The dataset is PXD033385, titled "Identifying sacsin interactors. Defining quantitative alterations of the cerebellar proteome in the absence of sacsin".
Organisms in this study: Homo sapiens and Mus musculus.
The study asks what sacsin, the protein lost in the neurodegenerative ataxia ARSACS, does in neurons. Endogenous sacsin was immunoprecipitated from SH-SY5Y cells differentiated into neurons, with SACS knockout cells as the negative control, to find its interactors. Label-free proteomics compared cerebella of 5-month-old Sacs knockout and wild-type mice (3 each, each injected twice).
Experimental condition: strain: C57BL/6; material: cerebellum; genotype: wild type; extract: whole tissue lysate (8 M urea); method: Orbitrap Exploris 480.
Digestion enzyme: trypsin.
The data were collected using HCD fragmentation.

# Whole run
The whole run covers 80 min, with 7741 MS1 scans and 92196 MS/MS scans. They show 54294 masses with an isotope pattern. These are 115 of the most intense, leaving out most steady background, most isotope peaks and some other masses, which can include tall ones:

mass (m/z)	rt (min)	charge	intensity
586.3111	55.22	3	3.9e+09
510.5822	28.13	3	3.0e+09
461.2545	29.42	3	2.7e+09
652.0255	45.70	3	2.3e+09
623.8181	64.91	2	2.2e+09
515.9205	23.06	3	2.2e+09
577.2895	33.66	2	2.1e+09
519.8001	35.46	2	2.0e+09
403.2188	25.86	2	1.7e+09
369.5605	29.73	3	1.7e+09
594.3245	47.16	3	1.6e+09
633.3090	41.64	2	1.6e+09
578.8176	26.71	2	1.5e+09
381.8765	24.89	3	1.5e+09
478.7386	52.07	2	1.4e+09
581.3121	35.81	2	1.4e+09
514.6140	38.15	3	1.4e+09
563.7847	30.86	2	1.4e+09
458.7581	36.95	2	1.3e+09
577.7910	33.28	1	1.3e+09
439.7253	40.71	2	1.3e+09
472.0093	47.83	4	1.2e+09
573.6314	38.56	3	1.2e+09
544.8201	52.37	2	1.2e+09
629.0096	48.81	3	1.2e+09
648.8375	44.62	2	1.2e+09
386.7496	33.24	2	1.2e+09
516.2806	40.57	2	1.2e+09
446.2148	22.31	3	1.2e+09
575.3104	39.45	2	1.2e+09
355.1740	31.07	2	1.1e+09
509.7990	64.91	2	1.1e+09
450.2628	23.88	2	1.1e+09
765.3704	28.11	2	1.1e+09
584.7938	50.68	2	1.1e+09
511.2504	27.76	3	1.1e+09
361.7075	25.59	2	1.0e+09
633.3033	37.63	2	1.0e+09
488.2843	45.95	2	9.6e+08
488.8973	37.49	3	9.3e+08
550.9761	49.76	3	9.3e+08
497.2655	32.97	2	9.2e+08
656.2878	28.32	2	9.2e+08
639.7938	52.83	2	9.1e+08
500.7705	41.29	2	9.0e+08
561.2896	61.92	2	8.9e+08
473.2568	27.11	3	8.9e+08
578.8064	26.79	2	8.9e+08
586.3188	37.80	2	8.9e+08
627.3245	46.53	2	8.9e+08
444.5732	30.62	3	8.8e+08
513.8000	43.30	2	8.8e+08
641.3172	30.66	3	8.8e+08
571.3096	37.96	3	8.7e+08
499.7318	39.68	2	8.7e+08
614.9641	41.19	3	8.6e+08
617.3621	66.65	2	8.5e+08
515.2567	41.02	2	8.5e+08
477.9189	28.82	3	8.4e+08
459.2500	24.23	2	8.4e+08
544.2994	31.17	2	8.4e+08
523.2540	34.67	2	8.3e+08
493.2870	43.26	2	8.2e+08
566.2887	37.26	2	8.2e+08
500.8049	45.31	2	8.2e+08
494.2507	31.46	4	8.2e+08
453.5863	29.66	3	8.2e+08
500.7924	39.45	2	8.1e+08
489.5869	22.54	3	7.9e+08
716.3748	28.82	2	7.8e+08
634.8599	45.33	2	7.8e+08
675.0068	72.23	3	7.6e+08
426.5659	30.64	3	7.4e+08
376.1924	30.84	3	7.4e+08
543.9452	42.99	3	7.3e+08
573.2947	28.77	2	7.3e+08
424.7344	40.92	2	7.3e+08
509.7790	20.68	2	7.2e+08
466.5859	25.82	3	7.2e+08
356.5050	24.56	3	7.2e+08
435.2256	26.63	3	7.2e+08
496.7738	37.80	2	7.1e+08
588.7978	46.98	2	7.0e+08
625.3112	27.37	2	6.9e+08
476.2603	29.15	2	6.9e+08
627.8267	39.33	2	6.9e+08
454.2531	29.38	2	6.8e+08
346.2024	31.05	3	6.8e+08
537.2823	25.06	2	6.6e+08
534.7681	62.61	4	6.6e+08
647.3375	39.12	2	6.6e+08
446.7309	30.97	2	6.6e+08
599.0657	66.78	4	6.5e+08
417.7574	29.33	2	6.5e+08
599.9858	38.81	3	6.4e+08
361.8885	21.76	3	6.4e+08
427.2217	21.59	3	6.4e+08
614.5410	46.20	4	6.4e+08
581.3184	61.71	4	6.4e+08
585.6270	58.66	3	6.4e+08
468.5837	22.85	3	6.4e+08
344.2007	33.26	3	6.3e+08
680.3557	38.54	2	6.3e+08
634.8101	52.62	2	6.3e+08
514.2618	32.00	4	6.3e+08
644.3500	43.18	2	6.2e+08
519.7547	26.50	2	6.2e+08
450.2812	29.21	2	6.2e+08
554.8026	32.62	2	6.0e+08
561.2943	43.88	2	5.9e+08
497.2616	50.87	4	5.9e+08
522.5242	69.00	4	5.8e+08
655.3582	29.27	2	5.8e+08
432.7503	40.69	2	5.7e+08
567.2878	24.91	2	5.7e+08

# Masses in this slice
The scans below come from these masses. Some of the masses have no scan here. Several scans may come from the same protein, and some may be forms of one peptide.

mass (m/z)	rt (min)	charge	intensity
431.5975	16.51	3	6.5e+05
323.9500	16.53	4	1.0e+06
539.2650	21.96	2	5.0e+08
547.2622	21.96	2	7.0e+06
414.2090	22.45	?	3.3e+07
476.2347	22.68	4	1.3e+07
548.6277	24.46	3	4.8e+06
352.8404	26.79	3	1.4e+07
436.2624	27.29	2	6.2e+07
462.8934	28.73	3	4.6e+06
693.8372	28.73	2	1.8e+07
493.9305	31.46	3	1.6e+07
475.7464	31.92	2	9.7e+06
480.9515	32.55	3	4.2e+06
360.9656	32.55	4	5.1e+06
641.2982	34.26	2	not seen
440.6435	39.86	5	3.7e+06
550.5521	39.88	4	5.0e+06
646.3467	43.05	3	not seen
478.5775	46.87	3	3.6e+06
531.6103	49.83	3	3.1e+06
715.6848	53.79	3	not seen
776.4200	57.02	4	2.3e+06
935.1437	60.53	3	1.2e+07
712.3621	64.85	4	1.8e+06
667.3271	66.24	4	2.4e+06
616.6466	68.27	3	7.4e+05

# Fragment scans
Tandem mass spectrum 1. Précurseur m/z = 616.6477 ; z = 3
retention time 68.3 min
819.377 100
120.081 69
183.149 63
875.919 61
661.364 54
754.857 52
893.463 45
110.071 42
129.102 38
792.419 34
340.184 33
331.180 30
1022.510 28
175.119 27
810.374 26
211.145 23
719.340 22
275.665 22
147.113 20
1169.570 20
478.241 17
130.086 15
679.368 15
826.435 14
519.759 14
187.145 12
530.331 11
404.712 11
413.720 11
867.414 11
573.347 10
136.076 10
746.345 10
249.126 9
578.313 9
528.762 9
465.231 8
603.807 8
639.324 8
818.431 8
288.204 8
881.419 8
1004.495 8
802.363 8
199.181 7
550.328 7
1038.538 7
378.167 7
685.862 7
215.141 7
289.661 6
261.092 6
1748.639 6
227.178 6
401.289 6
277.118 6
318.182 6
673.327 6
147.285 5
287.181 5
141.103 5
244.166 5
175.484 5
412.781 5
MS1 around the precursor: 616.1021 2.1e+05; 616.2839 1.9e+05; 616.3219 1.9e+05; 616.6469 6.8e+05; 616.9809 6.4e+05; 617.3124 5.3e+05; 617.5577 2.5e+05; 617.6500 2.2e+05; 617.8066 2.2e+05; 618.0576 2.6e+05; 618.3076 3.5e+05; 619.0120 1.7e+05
Assignment: HRGNITFETMMEILR 0.99
Protein: Secernin-3 (Scrn3, Q3TMH2)
Identified fragments: 110.07 [Imm-H] | 120.08 [Imm-F] | 175.12 [y1] | 187.15 [int(IT-CO)] | 199.18 [int(IL-CO)] | 215.14 [int(IT)] | 227.18 [int(IL)] | 249.13 [int(TF)] | 261.09 [int(ME)] | 277.12 [int(FE)] | 288.20 [y2] | 289.66 [b5^2+] | 331.18 [b6-H2O^2+] | 340.18 [b6^2+] | 378.17 [int(TFE)] | 401.29 [y3] | 404.71 [b7-H2O^2+] | 413.72 [b7^2+] | 465.23 [b4] | 478.24 [b8^2+] | 519.76 [b9-H2O^2+] | 528.76 [b9^2+] | 530.33 [y4] | 578.31 [b5] | 661.36 [y5] | 679.37 [b6] | 792.42 [y6] | 826.44 [b7] | 893.46 [y7] | 1004.50 [y8-H2O] | 1022.51 [y8] | 1169.57 [y9]

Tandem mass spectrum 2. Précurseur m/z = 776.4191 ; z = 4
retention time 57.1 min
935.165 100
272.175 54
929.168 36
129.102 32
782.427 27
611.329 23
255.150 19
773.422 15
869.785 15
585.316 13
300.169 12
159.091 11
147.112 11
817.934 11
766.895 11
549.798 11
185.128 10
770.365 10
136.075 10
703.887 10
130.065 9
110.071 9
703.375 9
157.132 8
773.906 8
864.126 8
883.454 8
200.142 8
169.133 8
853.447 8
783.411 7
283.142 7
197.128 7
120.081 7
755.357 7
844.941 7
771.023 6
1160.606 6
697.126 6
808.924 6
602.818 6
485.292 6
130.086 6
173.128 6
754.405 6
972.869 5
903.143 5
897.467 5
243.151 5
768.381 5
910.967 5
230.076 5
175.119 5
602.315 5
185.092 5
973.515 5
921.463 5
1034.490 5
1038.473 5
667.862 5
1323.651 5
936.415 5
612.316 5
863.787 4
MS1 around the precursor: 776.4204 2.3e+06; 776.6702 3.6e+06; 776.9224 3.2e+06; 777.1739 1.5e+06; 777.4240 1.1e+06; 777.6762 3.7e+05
Assignment: WLPVSLRPVYADAAGTALPAARPEDGRPR 0.90
Protein: BTB/POZ domain-containing protein 17 (Btbd17, Q9DB72)
Identified fragments: 136.08 [Imm-Y] | 157.13 [int(AL-CO)] | 159.09 [Imm-W] | 169.13 [int(PV-CO)] | 175.12 [y1] | 185.13 [int(AL)] | 197.13 [int(PV)] | 243.15 [y4^2+] | 255.15 [y2-NH3] | 272.18 [y2] | 300.17 [b2] | 485.29 [y4] | 602.32 [y11-H2O^2+] | 602.82 [y11-NH3^2+] | 611.33 [y11^2+] | 667.86 [y12^2+] | 703.38 [y13^2+] | 773.42 [y15-H2O^2+] | 773.91 [y15-NH3^2+] | 782.43 [y15^2+] | 808.92 [y16-H2O^2+] | 817.93 [y16^2+] | 844.94 [y17-NH3^2+] | 853.45 [y17^2+] | 869.79 [y25^3+] | 910.97 [y18^2+] | 935.17 [y27^3+] | 972.87 [y28^3+]

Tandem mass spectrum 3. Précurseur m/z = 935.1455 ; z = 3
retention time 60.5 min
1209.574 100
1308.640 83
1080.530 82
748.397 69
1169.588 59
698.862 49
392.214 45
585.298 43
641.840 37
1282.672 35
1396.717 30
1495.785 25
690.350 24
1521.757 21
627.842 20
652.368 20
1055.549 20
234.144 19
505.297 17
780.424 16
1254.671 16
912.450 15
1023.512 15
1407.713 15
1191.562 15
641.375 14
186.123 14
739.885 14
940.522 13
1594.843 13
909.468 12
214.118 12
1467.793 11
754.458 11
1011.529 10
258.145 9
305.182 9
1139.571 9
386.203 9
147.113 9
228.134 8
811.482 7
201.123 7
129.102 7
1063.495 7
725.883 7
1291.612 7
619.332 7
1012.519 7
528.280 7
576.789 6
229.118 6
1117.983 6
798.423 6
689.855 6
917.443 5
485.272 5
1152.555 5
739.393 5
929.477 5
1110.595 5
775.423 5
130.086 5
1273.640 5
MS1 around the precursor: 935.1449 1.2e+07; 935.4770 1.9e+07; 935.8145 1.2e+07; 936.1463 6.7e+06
Assignment: SGIQVRLGEDNINVVEGNEQFISASK 0.99
Protein: Serine protease 1 (PRSS1, P00760, Bos taurus), a common contaminant
Identified fragments: 129.10 [y1-H2O] | 130.09 [y1-NH3] | 147.11 [y1] | 186.12 [int(NV-CO)] | 201.12 [int(IS)] | 214.12 [int(NV)] | 228.13 [int(QV)] | 229.12 [int(VE)] | 234.14 [y2] | 258.15 [b3] | 305.18 [y3] | 386.20 [b4] | 392.21 [y4] | 485.27 [b5] | 505.30 [y5] | 528.28 [b10^2+] | 576.79 [b11-NH3^2+] | 585.30 [b11^2+] | 641.38 [b6] | 641.84 [b12^2+] | 652.37 [y6] | 689.86 [b13-H2O^2+] | 690.35 [b13-NH3^2+] | 698.86 [b13^2+] | 739.39 [b14-H2O^2+] | 739.89 [b14-NH3^2+] | 748.40 [b14^2+] | 754.46 [b7] | 780.42 [y7] | 811.48 [b8] | 909.47 [y8] | 929.48 [precursor-NH3^3+] | 940.52 [b9] | 1023.51 [y9] | 1055.55 [b10] | 1063.50 [y10-NH3] | 1080.53 [y10] | 1152.56 [b11-NH3] | 1169.59 [b11] | 1191.56 [y11-H2O] | 1209.57 [y11] | 1254.67 [a12] | 1273.64 [y23^2+] | 1282.67 [b12] | 1291.61 [y12-NH3] | 1308.64 [y12] | 1396.72 [b13] | 1407.71 [y13] | 1467.79 [a14] | 1495.79 [b14] | 1521.76 [y14] | 1594.84 [b15]

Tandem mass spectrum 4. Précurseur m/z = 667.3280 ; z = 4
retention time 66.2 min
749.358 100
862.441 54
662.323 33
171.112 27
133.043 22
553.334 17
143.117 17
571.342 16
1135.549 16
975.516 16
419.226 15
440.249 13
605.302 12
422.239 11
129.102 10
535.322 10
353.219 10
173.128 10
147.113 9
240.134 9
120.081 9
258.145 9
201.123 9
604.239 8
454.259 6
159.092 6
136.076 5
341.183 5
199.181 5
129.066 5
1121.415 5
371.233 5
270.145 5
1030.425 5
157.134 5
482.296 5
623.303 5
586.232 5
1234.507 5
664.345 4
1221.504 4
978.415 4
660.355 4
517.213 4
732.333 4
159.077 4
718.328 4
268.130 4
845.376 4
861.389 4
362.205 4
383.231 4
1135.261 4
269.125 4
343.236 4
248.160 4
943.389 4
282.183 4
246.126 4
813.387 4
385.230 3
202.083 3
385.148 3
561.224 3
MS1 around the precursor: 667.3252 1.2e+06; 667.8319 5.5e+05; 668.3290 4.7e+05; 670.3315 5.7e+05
Assignment: VASISLPTSC(cam)ASAGTQC(cam)LISGWGNTK 0.99
Protein: Serine protease 1 (PRSS1, P00760, Bos taurus), a common contaminant
Identified fragments: 129.07 [int(AG)] | 129.10 [y1-H2O] | 133.04 [Imm-C(cam)] | 143.12 [a2] | 147.11 [y1] | 159.08 [int(AS)] | 159.09 [Imm-W] | 171.11 [b2] | 173.13 [int(SI-CO)] | 201.12 [int(SI)] | 240.13 [b3-H2O] | 248.16 [y2] | 258.15 [b3] | 343.24 [a4] | 353.22 [b4-H2O] | 362.21 [y3] | 371.23 [b4] | 419.23 [y4] | 440.25 [b5-H2O] | 553.33 [b6-H2O] | 571.34 [b6] | 604.24 [int(PTSC(cam)AS)] | 605.30 [y5] | 623.30 [y11-H2O^2+] | 662.32 [y6] | 732.33 [y7-NH3] | 749.36 [y7] | 862.44 [y8] | 975.52 [y9] | 1135.55 [y10]

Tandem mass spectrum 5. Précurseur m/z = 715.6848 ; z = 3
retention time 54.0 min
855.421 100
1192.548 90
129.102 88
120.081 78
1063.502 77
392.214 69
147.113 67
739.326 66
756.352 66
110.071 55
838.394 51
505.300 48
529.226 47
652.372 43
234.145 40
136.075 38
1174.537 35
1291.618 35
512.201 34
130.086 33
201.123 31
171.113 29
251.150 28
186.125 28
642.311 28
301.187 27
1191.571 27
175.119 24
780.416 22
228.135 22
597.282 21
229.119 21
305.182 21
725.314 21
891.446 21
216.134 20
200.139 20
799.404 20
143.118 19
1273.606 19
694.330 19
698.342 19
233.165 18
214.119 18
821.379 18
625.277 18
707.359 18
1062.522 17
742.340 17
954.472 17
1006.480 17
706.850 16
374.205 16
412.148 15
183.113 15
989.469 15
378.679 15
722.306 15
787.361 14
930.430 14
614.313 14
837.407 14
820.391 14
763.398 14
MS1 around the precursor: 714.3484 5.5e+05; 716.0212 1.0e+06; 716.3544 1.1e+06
Against scan 3, the neutral mass is about 658.38 Da lighter. The peaks in common include that scan's y1, y2, y3, y4, y5 and y6.
Assignment: LGEDNINVVEGNE(-h2o)QFISASK 0.75; else LGEDNINVVE(-h2o)GNEQFISASK 0.15
The fragments leave the site open.
Protein: Serine protease 1 (PRSS1, P00760, Bos taurus), a common contaminant
Identified fragments (top candidate): 120.08 [Imm-F] | 129.10 [y1-H2O] | 130.09 [y1-NH3] | 143.12 [a2] | 147.11 [y1] | 171.11 [b2] | 183.11 [int(IS-H2O)] | 186.13 [int(NV-CO)] | 200.14 [int(NI-CO)] | 201.12 [int(IS)] | 214.12 [int(NV)] | 216.13 [y2-H2O] | 228.14 [int(NI)] | 229.12 [int(VE)] | 234.15 [y2] | 305.18 [y3] | 374.21 [y4-H2O] | 392.21 [y4] | 412.15 [int(EGNE(-h2o))] | 505.30 [y5] | 512.20 [b5-NH3] | 529.23 [b5] | 614.31 [a6] | 625.28 [b6-NH3] | 642.31 [b6] | 652.37 [y6] | 739.33 [b7-NH3] | 756.35 [b7] | 763.40 [y7-NH3] | 837.41 [b8-H2O] | 838.39 [b8-NH3] | 855.42 [b8] | 1062.52 [y10] | 1174.54 [y11-NH3] | 1191.57 [y11] | 1273.61 [y12-NH3]

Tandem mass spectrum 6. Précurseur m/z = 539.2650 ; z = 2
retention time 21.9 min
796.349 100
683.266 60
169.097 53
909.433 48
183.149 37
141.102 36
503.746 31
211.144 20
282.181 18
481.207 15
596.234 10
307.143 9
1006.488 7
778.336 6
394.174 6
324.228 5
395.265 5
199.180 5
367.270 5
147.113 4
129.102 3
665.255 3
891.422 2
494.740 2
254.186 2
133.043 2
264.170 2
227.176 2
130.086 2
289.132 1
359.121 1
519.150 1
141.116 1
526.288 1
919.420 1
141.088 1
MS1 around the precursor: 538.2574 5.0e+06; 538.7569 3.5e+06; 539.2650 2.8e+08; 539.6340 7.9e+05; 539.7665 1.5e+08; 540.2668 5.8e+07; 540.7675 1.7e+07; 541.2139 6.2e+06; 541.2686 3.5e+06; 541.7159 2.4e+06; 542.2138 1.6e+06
Assignment: APILSDSSC(cam)K 0.99
Protein: Serine protease 1 (PRSS1, P00760, Bos taurus), a common contaminant
Identified fragments: 129.10 [y1-H2O] | 130.09 [y1-NH3] | 133.04 [Imm-C(cam)] | 141.10 [a2] | 147.11 [y1] | 169.10 [b2] | 183.15 [int(PI-CO)] | 199.18 [int(IL-CO)] | 211.14 [int(PI)] | 227.18 [int(IL)] | 254.19 [a3] | 264.17 [b3-H2O] | 282.18 [b3] | 289.13 [y2-H2O] | 307.14 [y2] | 324.23 [int(PIL)] | 367.27 [a4] | 394.17 [y3] | 395.27 [b4] | 481.21 [y4] | 494.74 [y9-H2O^2+] | 503.75 [y9^2+] | 526.29 [int(PILSD)] | 596.23 [y5] | 665.26 [y6-H2O] | 683.27 [y6] | 778.34 [y7-H2O] | 796.35 [y7] | 891.42 [y8-H2O] | 909.43 [y8] | 1006.49 [y9]

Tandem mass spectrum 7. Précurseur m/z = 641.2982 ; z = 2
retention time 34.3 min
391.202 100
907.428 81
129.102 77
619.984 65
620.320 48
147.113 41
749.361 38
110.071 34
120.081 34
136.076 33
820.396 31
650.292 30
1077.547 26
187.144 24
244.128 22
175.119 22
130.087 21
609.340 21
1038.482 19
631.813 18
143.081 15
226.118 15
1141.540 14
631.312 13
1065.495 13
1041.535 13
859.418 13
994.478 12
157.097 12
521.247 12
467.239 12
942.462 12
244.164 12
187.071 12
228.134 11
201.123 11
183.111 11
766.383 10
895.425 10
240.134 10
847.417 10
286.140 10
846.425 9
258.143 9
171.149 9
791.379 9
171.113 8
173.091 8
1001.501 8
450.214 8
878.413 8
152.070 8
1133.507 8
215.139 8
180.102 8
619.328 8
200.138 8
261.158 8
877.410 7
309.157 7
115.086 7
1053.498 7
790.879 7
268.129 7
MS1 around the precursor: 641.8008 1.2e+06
Assignment: AATMSAVEAATCR 0.99
Protein: Pyrroline-5-carboxylate reductase 3 (Pycr3, Q9DCC4)
Identified fragments: 115.09 [a2] | 143.08 [b2] | 175.12 [y1] | 226.12 [b3-H2O] | 240.13 [int(SAV-H2O)] | 244.13 [b3] | 258.14 [int(SAV)] | 450.21 [y4] | 521.25 [y5] | 650.29 [y6] | 749.36 [y7] | 820.40 [y8] | 907.43 [y9] | 1038.48 [y10]

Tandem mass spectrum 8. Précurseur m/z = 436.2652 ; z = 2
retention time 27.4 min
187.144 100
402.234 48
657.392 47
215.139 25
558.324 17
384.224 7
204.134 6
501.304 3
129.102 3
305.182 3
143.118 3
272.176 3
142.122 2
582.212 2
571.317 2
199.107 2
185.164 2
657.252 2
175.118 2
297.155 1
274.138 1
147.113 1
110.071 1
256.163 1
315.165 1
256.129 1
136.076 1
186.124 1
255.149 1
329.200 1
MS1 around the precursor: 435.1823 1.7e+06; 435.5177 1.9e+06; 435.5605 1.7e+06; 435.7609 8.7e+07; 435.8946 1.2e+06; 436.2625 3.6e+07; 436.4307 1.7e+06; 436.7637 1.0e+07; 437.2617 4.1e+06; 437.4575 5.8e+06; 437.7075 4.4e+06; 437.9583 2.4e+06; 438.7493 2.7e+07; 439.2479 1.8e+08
Assignment: TIVGVPTGK 0.99
Protein: Zinc finger C2HC domain-containing protein 1A (Zc2hc1a, Q8BJH1)
Identified fragments: 129.10 [y1-H2O] | 147.11 [y1] | 186.12 [y2-H2O] | 187.14 [a2] | 199.11 [int(PT)] | 204.13 [y2] | 215.14 [b2] | 256.13 [int(PTG)] | 256.16 [int(VGV)] | 305.18 [y3] | 329.20 [y7^2+] | 384.22 [y4-H2O] | 402.23 [y4] | 501.30 [y5] | 558.32 [y6] | 657.39 [y7]

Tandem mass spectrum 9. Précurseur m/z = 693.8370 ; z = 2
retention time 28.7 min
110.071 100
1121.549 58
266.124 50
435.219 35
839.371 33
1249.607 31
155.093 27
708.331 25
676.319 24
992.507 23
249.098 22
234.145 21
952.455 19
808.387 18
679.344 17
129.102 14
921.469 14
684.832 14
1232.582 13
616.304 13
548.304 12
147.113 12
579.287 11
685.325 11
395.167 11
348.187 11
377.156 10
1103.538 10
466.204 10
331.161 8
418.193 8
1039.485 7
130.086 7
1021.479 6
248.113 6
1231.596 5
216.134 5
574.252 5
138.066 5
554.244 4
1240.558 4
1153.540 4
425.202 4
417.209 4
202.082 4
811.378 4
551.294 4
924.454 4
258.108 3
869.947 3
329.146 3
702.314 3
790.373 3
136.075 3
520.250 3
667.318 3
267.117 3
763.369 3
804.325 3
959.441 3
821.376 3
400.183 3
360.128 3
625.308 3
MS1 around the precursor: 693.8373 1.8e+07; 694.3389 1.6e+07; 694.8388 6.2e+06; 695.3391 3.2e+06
Assignment: HQEALEMISNSK 0.99
Protein: Secernin-3 (Scrn3, Q3TMH2)
Identified fragments: 110.07 [Imm-H] | 129.10 [y1-H2O] | 130.09 [y1-NH3] | 147.11 [y1] | 202.08 [int(SN)] | 216.13 [y2-H2O] | 234.15 [y2] | 248.11 [b2-H2O] | 249.10 [b2-NH3] | 258.11 [int(QE)] | 266.12 [b2] | 329.15 [int(QEA)] | 331.16 [y3-NH3] | 348.19 [y3] | 377.16 [b3-H2O] | 395.17 [b3] | 417.21 [y4-H2O] | 418.19 [y4-NH3] | 435.22 [y4] | 466.20 [b4] | 520.25 [b9^2+] | 548.30 [y5] | 551.29 [a5] | 579.29 [b5] | 616.30 [y11-H2O^2+] | 625.31 [y11^2+] | 679.34 [y6] | 684.83 [precursor-H2O^2+] | 685.33 [precursor-NH3^2+] | 708.33 [b6] | 790.37 [y7-H2O] | 808.39 [y7] | 811.38 [a7] | 839.37 [b7] | 921.47 [y8] | 924.45 [a8] | 952.46 [b8] | 992.51 [y9] | 1021.48 [b9-H2O] | 1039.49 [b9] | 1103.54 [y10-H2O] | 1121.55 [y10] | 1231.60 [y11-H2O] | 1232.58 [y11-NH3] | 1240.56 [b11] | 1249.61 [y11]

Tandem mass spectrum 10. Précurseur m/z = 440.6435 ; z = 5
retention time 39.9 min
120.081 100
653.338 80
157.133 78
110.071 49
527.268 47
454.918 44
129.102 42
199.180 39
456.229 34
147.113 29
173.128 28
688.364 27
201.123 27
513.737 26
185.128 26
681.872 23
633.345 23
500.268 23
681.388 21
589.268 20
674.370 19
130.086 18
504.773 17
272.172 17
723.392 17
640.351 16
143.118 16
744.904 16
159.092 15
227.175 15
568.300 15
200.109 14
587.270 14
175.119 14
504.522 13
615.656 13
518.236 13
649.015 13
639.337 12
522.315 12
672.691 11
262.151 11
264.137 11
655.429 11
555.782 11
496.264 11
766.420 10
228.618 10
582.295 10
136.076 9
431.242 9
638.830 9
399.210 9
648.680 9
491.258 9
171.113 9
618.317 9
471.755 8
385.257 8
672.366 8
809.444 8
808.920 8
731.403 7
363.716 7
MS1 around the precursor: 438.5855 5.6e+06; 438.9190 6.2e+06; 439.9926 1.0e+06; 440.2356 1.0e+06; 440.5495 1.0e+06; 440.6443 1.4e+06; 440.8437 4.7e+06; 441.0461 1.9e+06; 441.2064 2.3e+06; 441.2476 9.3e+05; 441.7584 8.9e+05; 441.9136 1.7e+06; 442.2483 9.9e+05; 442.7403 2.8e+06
Assignment: ALAVNPRDPPRWSVLAGHSR 0.99
Protein: Talin-1 (Tln1, P26039)
Identified fragments: 110.07 [Imm-H] | 157.13 [a2] | 159.09 [Imm-W] | 175.12 [y1] | 185.13 [b2] | 200.11 [y3^2+] | 228.62 [y4^2+] | 262.15 [y2] | 264.14 [y5^2+] | 399.21 [y3] | 454.92 [y12^3+] | 456.23 [y4] | 527.27 [y5] | 615.66 [y16^3+] | 633.35 [y11^2+] | 640.35 [y6] | 648.68 [y17^3+] | 649.02 [y17^3+ isotope] | 672.37 [y18^3+] | 681.87 [y12^2+] | 723.39 [int(PPRWSV)] | 808.92 [y14-NH3^2+]

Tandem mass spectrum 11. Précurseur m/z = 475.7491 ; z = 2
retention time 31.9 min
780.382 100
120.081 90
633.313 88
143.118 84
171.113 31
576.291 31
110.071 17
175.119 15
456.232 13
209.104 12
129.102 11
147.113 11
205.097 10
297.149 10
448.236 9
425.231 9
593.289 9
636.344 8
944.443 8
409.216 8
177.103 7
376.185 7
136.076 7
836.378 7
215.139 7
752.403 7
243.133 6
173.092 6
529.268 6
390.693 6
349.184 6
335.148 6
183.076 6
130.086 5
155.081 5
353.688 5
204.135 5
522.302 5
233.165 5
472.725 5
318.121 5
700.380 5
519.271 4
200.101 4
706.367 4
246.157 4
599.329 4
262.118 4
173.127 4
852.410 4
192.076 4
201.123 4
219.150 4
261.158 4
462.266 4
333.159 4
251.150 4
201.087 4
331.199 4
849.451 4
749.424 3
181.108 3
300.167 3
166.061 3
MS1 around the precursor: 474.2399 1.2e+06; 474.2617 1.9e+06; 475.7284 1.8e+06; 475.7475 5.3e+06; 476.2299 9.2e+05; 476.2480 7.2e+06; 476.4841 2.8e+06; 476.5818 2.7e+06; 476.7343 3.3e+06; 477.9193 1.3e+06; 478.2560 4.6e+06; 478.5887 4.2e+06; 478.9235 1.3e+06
Assignment: AVFGGAIC(cam)R 0.99
Protein: Inositol polyphosphate-4-phosphatase type I A (Inpp4a, Q9EPW0)
Identified fragments: 120.08 [Imm-F] | 143.12 [a2] | 171.11 [b2] | 175.12 [y1] | 177.10 [int(FG-CO)] | 205.10 [int(FG)] | 262.12 [int(FGG)] | 300.17 [b3-H2O] | 318.12 [y2-NH3] | 335.15 [y2] | 390.69 [y7^2+] | 448.24 [y3] | 519.27 [y4] | 576.29 [y5] | 633.31 [y6] | 780.38 [y7]

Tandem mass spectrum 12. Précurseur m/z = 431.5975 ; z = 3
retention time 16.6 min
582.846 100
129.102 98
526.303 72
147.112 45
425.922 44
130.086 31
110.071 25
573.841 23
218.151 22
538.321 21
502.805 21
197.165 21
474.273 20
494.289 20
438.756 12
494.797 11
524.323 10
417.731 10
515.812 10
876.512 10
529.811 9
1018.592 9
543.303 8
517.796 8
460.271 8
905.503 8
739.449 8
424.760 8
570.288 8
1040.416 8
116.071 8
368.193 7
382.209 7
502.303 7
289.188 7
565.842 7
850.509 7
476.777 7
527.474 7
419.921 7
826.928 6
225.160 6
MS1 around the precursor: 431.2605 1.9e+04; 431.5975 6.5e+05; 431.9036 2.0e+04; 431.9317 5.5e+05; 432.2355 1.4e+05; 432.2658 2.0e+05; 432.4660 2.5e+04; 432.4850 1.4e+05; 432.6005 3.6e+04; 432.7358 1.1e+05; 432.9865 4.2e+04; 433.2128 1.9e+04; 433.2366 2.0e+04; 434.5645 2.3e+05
Assignment: KLVQRLEHAAK 0.99
Protein: Talin-1 (Tln1, P26039)
Identified fragments: 110.07 [Imm-H] | 129.10 [y1-H2O] | 130.09 [y1-NH3] | 147.11 [y1] | 218.15 [y2] | 225.16 [b2-NH3] | 289.19 [y3] | 425.92 [precursor-NH3^3+] | 476.78 [y8^2+] | 494.29 [b8-NH3^2+] | 502.81 [b8^2+] | 517.80 [y9-NH3^2+] | 526.30 [y9^2+] | 529.81 [b9-NH3^2+] | 538.32 [b9^2+] | 573.84 [b10^2+] | 582.85 [y10^2+] | 850.51 [b7-NH3]

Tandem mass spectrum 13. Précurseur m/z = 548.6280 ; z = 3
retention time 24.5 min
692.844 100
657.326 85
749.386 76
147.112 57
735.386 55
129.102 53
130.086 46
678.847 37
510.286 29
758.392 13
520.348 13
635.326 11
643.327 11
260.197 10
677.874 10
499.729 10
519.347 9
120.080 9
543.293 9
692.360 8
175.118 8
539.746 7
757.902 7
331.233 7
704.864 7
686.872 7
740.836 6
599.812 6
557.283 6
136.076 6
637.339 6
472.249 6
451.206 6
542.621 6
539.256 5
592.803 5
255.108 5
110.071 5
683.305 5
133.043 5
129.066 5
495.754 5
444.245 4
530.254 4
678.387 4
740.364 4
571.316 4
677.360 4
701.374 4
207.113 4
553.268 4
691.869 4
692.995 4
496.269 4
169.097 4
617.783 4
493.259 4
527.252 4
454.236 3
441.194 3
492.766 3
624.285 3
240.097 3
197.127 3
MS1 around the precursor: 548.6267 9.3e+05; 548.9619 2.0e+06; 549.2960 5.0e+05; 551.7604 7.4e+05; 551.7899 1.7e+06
Assignment: DRVTVQEREAEALK 0.99
Protein: Microfibrillar-associated protein 1A (Mfap1a, C0HKD8) (or a close relative)
Identified fragments: 129.10 [y1-H2O] | 130.09 [y1-NH3] | 147.11 [y1] | 255.11 [b2-NH3] | 260.20 [y2] | 331.23 [y3] | 454.24 [b4-H2O] | 472.25 [b4] | 492.77 [b8^2+] | 510.29 [y13^3+] | 542.62 [precursor-H2O^3+] | 557.28 [b9^2+] | 571.32 [b5] | 592.80 [b10^2+] | 637.34 [y11^2+] | 643.33 [y6-NH3] | 657.33 [b11^2+] | 677.87 [y12-H2O^2+] | 686.87 [y12^2+] | 692.84 [b12^2+] | 749.39 [b13^2+]

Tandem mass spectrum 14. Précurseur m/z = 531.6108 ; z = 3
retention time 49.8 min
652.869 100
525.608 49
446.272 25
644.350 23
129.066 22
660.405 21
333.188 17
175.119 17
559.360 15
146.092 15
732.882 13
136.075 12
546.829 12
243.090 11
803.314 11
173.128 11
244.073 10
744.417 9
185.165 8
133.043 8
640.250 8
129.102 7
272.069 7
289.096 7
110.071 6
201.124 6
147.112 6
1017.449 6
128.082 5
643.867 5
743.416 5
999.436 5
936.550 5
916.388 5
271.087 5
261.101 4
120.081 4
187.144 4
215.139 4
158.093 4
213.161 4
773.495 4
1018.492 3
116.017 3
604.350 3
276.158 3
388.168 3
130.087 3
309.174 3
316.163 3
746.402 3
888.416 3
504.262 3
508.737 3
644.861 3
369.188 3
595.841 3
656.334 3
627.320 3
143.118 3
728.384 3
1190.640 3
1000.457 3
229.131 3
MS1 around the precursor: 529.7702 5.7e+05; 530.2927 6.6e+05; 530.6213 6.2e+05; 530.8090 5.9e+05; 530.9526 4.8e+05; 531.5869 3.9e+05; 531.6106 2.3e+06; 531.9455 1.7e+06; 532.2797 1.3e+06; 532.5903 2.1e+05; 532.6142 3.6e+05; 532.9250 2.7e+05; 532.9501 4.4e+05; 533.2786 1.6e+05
Assignment: QC(cam)PDRYLTLLSAR 0.99
Protein: Choline transporter-like protein 2 (Slc44a2, Q8BY89)
Identified fragments: 133.04 [Imm-C(cam)] | 136.08 [Imm-Y] | 158.09 [y1-NH3] | 173.13 [int(LS-CO)] | 175.12 [y1] | 187.14 [int(LT-CO)] | 201.12 [int(LS)] | 215.14 [int(LT)] | 229.13 [y2-NH3] | 261.10 [a2] | 271.09 [b2-H2O] | 272.07 [b2-NH3] | 289.10 [b2] | 316.16 [y3-NH3] | 333.19 [y3] | 369.19 [int(PDR)] | 446.27 [y4] | 508.74 [b8-H2O^2+] | 525.61 [precursor-H2O^3+] | 546.83 [y9^2+] | 559.36 [y5] | 640.25 [b5-NH3] | 643.87 [y11-H2O^2+] | 644.35 [y11-NH3^2+] | 652.87 [y11^2+] | 660.41 [y6] | 732.88 [y12^2+] | 773.50 [y7] | 803.31 [b6-NH3] | 936.55 [y8] | 1017.45 [b8-NH3]

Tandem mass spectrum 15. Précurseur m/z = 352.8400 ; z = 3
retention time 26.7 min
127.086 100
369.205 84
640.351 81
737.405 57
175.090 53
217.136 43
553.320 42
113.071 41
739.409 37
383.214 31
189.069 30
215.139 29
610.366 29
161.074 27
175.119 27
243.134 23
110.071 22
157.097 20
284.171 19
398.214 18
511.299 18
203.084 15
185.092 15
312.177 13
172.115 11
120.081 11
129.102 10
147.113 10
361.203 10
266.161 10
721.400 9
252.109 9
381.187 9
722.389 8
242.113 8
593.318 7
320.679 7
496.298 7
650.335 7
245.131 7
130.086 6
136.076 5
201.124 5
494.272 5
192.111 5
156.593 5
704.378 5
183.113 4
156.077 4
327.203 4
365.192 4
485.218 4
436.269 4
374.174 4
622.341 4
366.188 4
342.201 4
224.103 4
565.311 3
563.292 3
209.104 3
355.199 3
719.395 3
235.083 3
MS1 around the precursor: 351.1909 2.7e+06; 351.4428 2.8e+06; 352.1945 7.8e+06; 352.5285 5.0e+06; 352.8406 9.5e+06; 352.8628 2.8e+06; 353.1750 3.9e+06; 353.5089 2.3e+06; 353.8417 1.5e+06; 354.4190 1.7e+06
Assignment: MGMPSGLAHR 0.99
Protein: Pyrroline-5-carboxylate reductase 3 (Pycr3, Q9DCC4)
Identified fragments: 110.07 [Imm-H] | 156.59 [y2^2+] | 157.10 [int(PS-CO)] | 161.07 [a2] | 175.12 [y1] | 185.09 [int(PS)] | 189.07 [b2] | 192.11 [y3^2+] | 209.10 [int(AH)] | 224.10 [int(PSG-H2O)] | 242.11 [int(PSG)] | 312.18 [y2] | 320.68 [y6^2+] | 355.20 [int(PSGL)] | 366.19 [y3-NH3] | 369.21 [y7^2+] | 383.21 [y3] | 496.30 [y4] | 553.32 [y5] | 563.29 [int(PSGLAH)] | 622.34 [y6-H2O] | 640.35 [y6] | 719.40 [y7-H2O] | 737.41 [y7]

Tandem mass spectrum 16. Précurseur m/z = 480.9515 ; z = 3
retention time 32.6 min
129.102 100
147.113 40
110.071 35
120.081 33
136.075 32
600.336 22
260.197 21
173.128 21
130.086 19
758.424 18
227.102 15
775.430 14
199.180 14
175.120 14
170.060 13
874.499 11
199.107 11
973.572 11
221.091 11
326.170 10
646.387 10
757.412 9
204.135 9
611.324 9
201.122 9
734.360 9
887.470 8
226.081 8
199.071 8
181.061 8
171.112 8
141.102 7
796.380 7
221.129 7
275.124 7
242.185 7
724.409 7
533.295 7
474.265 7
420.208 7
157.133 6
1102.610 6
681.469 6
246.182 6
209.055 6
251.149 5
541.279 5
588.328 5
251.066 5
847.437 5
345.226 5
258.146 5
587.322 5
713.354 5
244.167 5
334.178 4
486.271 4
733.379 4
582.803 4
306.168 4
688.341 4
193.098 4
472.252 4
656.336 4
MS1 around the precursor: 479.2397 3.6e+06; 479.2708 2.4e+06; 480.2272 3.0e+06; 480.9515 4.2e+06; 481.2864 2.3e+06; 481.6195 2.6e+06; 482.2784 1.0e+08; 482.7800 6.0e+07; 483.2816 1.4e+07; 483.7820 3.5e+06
Assignment: LKPEVVEELTRK 0.99
Protein: Neuronal calcium sensor 1 (Ncs1, Q8BNY6)
Identified fragments: 129.10 [y1-H2O] | 130.09 [y1-NH3] | 147.11 [y1] | 242.19 [b2] | 326.17 [int(PEV)] | 600.34 [y10^2+] | 646.39 [y5] | 775.43 [y6] | 874.50 [y7] | 973.57 [y8] | 1102.61 [y9]
Probable second peptide in the scan: ENPTTFM(ox)GHYLHEVAR, 4+, precursor 480.23. Ions: 175.12 [y1] | 345.23 [y3] | 474.27 [y4] | 611.32 [y5] | 724.41 [y6] | 887.47 [y7]

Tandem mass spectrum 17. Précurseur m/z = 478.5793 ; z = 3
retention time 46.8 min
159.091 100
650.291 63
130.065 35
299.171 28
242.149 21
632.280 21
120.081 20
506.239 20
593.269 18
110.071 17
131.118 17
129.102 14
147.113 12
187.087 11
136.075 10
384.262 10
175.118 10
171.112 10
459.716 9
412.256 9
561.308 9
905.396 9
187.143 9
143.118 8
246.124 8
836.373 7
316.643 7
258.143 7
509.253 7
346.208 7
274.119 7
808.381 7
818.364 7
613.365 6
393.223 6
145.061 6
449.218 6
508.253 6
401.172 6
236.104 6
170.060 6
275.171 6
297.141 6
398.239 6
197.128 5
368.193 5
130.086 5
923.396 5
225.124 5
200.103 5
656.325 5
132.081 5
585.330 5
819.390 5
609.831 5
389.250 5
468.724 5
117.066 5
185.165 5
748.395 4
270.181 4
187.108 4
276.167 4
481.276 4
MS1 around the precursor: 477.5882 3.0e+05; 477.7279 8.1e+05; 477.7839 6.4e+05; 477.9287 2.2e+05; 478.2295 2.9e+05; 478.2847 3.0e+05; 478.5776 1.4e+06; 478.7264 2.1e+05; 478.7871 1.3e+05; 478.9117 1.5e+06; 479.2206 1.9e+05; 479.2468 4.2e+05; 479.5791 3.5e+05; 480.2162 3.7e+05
Assignment: LQGIVSWGSGCAQK 0.99
Protein: Serine protease 1 (PRSS1, P00760, Bos taurus), a common contaminant
Identified fragments: 117.07 [int(GS-CO)] | 129.10 [y1-H2O] | 130.09 [y1-NH3] | 143.12 [int(GI-CO)] | 145.06 [int(GS)] | 147.11 [y1] | 159.09 [Imm-W] | 171.11 [int(GI)] | 187.11 [int(VS)] | 200.10 [int(AQ)] | 225.12 [b2-NH3] | 242.15 [b2] | 246.12 [int(SW-CO)] | 258.14 [y2-NH3] | 270.18 [int(GIV)] | 274.12 [int(SW)] | 275.17 [y2] | 297.14 [y6^2+] | 299.17 [b3] | 316.64 [y7-H2O^2+] | 346.21 [y3] | 384.26 [a4] | 398.24 [int(QGIV)] | 412.26 [b4] | 449.22 [y4] | 506.24 [y5] | 593.27 [y6] | 632.28 [y7-H2O] | 650.29 [y7] | 818.36 [y8-H2O] | 836.37 [y8] | 905.40 [y9-H2O] | 923.40 [y9]

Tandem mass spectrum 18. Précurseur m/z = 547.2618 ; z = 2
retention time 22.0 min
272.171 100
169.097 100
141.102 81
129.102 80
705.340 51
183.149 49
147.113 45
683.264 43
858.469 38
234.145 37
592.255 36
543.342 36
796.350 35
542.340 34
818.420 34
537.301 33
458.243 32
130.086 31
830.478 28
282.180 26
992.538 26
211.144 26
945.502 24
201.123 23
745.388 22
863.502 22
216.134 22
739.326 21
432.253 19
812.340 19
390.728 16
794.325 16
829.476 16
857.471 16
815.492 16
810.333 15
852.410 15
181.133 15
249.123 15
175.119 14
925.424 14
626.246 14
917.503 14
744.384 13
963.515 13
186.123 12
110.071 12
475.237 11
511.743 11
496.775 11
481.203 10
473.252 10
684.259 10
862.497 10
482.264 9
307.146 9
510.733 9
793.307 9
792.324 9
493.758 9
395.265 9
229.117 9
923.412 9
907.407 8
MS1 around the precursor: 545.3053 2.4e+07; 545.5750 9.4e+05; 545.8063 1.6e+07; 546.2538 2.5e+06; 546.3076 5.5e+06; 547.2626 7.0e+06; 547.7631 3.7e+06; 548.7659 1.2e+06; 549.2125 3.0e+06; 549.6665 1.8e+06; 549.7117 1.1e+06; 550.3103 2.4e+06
Assignment: no peptide assigned

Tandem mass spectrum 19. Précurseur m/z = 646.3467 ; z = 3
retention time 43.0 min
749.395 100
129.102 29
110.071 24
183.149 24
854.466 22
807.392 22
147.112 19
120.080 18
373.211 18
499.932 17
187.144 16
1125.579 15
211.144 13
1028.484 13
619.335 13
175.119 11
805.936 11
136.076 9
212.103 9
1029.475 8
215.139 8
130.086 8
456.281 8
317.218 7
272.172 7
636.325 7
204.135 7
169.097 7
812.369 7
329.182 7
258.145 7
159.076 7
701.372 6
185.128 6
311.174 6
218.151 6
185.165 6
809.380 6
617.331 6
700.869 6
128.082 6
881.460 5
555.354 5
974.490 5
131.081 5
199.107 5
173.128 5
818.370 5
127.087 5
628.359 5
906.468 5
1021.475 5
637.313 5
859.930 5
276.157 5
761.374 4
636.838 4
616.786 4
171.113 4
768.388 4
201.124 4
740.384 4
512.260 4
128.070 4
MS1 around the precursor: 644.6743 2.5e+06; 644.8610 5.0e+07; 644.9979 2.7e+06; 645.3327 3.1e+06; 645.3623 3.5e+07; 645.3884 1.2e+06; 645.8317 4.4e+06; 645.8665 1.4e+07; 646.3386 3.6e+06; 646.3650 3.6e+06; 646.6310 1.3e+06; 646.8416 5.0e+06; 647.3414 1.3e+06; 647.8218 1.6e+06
Assignment: ASAPLPYGGPR(me2)GPAPFPEK 0.80
Protein: Death-inducer obliterator 1 (Dido1, Q8C9B9), if the peptide is right
Identified fragments: 120.08 [Imm-F] | 129.10 [y1-H2O] | 130.09 [y1-NH3] | 131.08 [a2] | 136.08 [Imm-Y] | 147.11 [y1] | 159.08 [b2] | 169.10 [int(AP)] | 183.15 [int(PL-CO)] | 211.14 [int(PL)] | 212.10 [b3-H2O] | 258.15 [y2-H2O] | 276.16 [y2] | 373.21 [y3] | 617.33 [y5] | 619.34 [y12^2+] | 700.87 [y13^2+] | 701.37 [y13^2+ isotope] | 740.38 [y14-H2O^2+] | 749.40 [y14^2+] | 768.39 [y7-NH3] | 805.94 [y15^2+] | 854.47 [y16^2+] | 881.46 [y17-NH3^2+]

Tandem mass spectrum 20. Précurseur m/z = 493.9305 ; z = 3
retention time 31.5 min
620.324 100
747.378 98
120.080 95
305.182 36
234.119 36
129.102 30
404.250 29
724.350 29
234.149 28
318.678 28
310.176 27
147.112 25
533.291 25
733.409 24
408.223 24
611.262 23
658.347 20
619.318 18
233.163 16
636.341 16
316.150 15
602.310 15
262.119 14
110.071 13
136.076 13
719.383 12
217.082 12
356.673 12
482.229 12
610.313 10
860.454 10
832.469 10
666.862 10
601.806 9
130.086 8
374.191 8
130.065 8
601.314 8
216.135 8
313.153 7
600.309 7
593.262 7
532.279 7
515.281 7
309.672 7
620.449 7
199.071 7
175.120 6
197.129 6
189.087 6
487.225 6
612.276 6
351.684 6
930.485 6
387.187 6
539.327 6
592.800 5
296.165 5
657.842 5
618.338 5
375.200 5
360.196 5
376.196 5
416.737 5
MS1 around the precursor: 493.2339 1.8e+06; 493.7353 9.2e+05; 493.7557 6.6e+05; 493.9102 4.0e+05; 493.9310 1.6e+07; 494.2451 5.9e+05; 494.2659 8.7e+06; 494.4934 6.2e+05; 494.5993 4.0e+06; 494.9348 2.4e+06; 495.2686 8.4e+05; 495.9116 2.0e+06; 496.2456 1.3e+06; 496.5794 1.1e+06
Assignment: FLRDSQLSEVASK 0.99
Protein: Nucleolar and coiled-body phosphoprotein 1 (Nolc1, E9Q5C9)
Identified fragments: 120.08 [Imm-F] | 129.10 [y1-H2O] | 130.09 [y1-NH3] | 147.11 [y1] | 189.09 [int(SE-CO)] | 199.07 [int(SE-H2O)] | 216.14 [y2-H2O] | 217.08 [int(SE)] | 233.16 [a2] | 305.18 [y3] | 316.15 [int(SEV)] | 374.19 [b6^2+] | 387.19 [int(SEVA)] | 404.25 [y4] | 487.23 [int(RDSQ)] | 515.28 [y5-H2O] | 532.28 [b4] | 533.29 [y5] | 601.31 [b5-H2O] | 601.81 [y11-NH3^2+] | 602.31 [y6-H2O] | 610.31 [y11^2+] | 619.32 [b5] | 620.32 [y6] | 657.84 [y12-H2O^2+] | 666.86 [y12^2+] | 719.38 [a6] | 733.41 [y7] | 747.38 [b6] | 832.47 [a7] | 860.45 [b7]

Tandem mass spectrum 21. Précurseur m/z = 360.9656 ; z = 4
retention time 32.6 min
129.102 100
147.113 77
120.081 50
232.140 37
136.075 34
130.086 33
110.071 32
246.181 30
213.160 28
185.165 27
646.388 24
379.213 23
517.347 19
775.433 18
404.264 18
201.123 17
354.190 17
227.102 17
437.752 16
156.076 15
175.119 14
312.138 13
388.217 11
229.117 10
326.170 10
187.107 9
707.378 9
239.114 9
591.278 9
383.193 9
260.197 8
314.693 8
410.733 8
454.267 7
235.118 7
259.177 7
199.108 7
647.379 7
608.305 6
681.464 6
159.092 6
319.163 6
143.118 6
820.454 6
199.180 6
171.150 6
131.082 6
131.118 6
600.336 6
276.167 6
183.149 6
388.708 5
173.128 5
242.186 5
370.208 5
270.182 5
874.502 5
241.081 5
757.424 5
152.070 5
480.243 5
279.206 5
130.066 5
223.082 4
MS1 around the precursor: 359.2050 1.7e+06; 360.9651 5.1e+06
The same neutral mass as scan 16, at another charge and at about the same time. The peaks in common include that scan's b2, y1, y5, y6, y7 and y10^2+.
Assignment: LKPEVVEELTRK 0.99
Protein: Neuronal calcium sensor 1 (Ncs1, Q8BNY6)
Identified fragments: 129.10 [y1-H2O] | 130.09 [y1-NH3] | 147.11 [y1] | 242.19 [b2] | 259.18 [y4^2+] | 314.69 [y5-H2O^2+] | 326.17 [int(PEV)] | 379.21 [y6-H2O^2+] | 388.22 [y6^2+] | 404.26 [y3] | 437.75 [y7^2+] | 454.27 [int(KPEV)] | 517.35 [y4] | 600.34 [y10^2+] | 646.39 [y5] | 757.42 [y6-H2O] | 775.43 [y6] | 874.50 [y7]

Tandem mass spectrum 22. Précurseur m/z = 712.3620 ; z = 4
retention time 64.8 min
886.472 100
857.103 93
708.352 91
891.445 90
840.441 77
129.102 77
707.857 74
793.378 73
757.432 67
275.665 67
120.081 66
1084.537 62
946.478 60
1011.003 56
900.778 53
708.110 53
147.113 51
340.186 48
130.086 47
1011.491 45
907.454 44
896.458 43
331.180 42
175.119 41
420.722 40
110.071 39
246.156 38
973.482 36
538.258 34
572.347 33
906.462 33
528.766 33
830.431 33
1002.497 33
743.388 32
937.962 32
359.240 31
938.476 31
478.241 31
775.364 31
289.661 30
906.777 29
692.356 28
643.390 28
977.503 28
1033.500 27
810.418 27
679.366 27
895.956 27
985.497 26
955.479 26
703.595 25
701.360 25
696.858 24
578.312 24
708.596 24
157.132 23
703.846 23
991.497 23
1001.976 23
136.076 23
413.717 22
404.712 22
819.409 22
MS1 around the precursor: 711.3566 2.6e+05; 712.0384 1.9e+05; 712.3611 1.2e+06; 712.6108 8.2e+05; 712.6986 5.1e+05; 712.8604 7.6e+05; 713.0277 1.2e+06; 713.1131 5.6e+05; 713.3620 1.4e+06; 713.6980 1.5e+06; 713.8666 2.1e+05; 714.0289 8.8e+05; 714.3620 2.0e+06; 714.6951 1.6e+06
Relative to scan 1, this peptide measures about 998.50 Da heavier. Shared peaks include that scan's b5, b5^2+, b6, b6^2+, b7^2+, b8^2+ and b9^2+.
Assignment: HRGNITFETMMEILRDRPSGINMK 0.90
Protein: Secernin-3 (Scrn3, Q3TMH2)
Identified fragments: 110.07 [Imm-H] | 120.08 [Imm-F] | 129.10 [y1-H2O] | 130.09 [y1-NH3] | 147.11 [y1] | 289.66 [b5^2+] | 331.18 [b6-H2O^2+] | 340.19 [b6^2+] | 404.71 [b7-H2O^2+] | 413.72 [b7^2+] | 478.24 [b8^2+] | 528.77 [b9^2+] | 578.31 [b5] | 679.37 [b6] | 707.86 [precursor-H2O^4+] | 708.11 [precursor-NH3^4+] | 830.43 [y14^2+] | 857.10 [b22^3+] | 895.96 [y15^2+] | 896.46 [y15^2+ isotope] | 900.78 [b23^3+] | 906.46 [b15-H2O^2+] | 937.96 [y16-NH3^2+] | 946.48 [y16^2+] | 955.48 [b8] | 1002.50 [y17-NH3^2+] | 1011.00 [y17^2+] | 1084.54 [y18^2+]

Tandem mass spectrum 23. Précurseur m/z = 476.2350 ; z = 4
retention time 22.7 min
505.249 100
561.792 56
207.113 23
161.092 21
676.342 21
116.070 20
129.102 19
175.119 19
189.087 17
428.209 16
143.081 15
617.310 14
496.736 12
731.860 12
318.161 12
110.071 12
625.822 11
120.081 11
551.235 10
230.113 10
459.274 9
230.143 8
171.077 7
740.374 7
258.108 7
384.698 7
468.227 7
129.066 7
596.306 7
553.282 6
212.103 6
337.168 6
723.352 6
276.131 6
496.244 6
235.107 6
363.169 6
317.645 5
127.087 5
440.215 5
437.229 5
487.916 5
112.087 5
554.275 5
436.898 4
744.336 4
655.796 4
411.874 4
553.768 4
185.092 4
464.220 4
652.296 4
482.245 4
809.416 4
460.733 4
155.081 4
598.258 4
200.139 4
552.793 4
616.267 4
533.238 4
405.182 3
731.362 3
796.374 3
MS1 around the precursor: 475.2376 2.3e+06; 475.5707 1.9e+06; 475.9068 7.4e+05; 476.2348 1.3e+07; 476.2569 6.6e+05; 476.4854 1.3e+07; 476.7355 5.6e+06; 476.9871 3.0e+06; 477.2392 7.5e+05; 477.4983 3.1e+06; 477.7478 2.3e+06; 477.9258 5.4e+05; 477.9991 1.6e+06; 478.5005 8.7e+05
Assignment: STSFQTQLGPSGHDAGRR 0.99
Protein: BTB/POZ domain-containing protein 17 (Btbd17, Q9DB72)
Identified fragments: 110.07 [Imm-H] | 112.09 [Imm-R-NH3] | 120.08 [Imm-F] | 127.09 [int(GP-CO)] | 129.07 [int(AG)] | 155.08 [int(GP)] | 161.09 [a2] | 171.08 [b2-H2O] | 175.12 [y1] | 185.09 [int(PS)] | 189.09 [b2] | 207.11 [int(SF-CO)] | 212.10 [int(QT-H2O)] | 230.11 [int(QT)] | 230.14 [y4^2+] | 235.11 [int(SF)] | 258.11 [b3-H2O] | 276.13 [int(FQ)] | 318.16 [y9^3+] | 337.17 [y10^3+] | 363.17 [int(SFQ)] | 384.70 [y7^2+] | 405.18 [b4-H2O] | 428.21 [y8^2+] | 459.27 [y4] | 468.23 [y9-NH3^2+] | 496.24 [y10-H2O^2+] | 496.74 [y10-NH3^2+] | 505.25 [y10^2+] | 533.24 [b5-H2O] | 552.79 [y11-H2O^2+] | 553.28 [y11-NH3^2+] | 561.79 [y11^2+] | 617.31 [y12-NH3^2+] | 625.82 [y12^2+] | 652.30 [b6] | 676.34 [y13^2+] | 731.36 [y14-H2O^2+] | 731.86 [y14-NH3^2+] | 740.37 [y14^2+]

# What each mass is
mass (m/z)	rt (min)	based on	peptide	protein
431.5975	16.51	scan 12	KLVQRLEHAAK	Tln1
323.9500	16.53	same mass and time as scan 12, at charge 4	KLVQRLEHAAK	Tln1
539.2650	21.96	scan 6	APILSDSSC(cam)K	PRSS1 of Bos taurus, a contaminant
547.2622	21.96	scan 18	unassigned	-
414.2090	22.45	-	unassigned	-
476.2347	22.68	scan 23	STSFQTQLGPSGHDAGRR	Btbd17
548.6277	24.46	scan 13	DRVTVQEREAEALK	Mfap1a (or a close relative)
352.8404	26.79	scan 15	MGMPSGLAHR	Pycr3
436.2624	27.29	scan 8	TIVGVPTGK	Zc2hc1a
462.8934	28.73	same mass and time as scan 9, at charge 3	HQEALEMISNSK	Scrn3
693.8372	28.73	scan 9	HQEALEMISNSK	Scrn3
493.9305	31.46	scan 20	FLRDSQLSEVASK	Nolc1
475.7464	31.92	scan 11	AVFGGAIC(cam)R	Inpp4a
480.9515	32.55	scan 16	LKPEVVEELTRK	Ncs1
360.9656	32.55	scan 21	LKPEVVEELTRK	Ncs1
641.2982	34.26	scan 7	AATMSAVEAATCR	Pycr3
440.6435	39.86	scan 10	ALAVNPRDPPRWSVLAGHSR	Tln1
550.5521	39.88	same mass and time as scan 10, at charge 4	ALAVNPRDPPRWSVLAGHSR	Tln1
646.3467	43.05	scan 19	ASAPLPYGGPR(me2)GPAPFPEK (uncertain)	Dido1, if the peptide is right
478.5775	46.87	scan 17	LQGIVSWGSGCAQK	PRSS1 of Bos taurus, a contaminant
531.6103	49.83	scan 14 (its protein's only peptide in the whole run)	QC(cam)PDRYLTLLSAR	Slc44a2 (rests on one peptide)
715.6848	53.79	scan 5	LGEDNINVVEGNE(-h2o)QFISASK (site uncertain)	PRSS1 of Bos taurus, a contaminant
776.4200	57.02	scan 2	WLPVSLRPVYADAAGTALPAARPEDGRPR	Btbd17
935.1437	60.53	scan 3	SGIQVRLGEDNINVVEGNEQFISASK	PRSS1 of Bos taurus, a contaminant
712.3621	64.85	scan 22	HRGNITFETMMEILRDRPSGINMK	Scrn3
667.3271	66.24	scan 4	VASISLPTSC(cam)ASAGTQC(cam)LISGWGNTK	PRSS1 of Bos taurus, a contaminant
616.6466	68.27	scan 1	HRGNITFETMMEILR	Scrn3

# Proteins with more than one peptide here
- Scans 1, 9 and 22: 3 peptides of Secernin-3 (Scrn3, Q3TMH2). These scans cover residues 248-271 and 351-362 of its 418 residues.
- Scans 2 and 23: 2 peptides of BTB/POZ domain-containing protein 17 (Btbd17, Q9DB72). These scans cover residues 336-353 and 364-392 of its 478 residues.
- Scans 3, 4, 5, 6 and 17: 5 peptides of Serine protease 1 (PRSS1, P00760, Bos taurus), a common contaminant. These scans cover residues 67-92, 123-148, 163-172 and 210-223 of its 246 residues.
- Scans 7 and 15: 2 peptides of Pyrroline-5-carboxylate reductase 3 (Pycr3, Q9DCC4). These scans cover residues 198-207 and 255-267 of its 274 residues.
- Scans 10 and 12: 2 peptides of Talin-1 (Tln1, P26039). These scans cover residues 912-922 and 1619-1638 of its 2541 residues.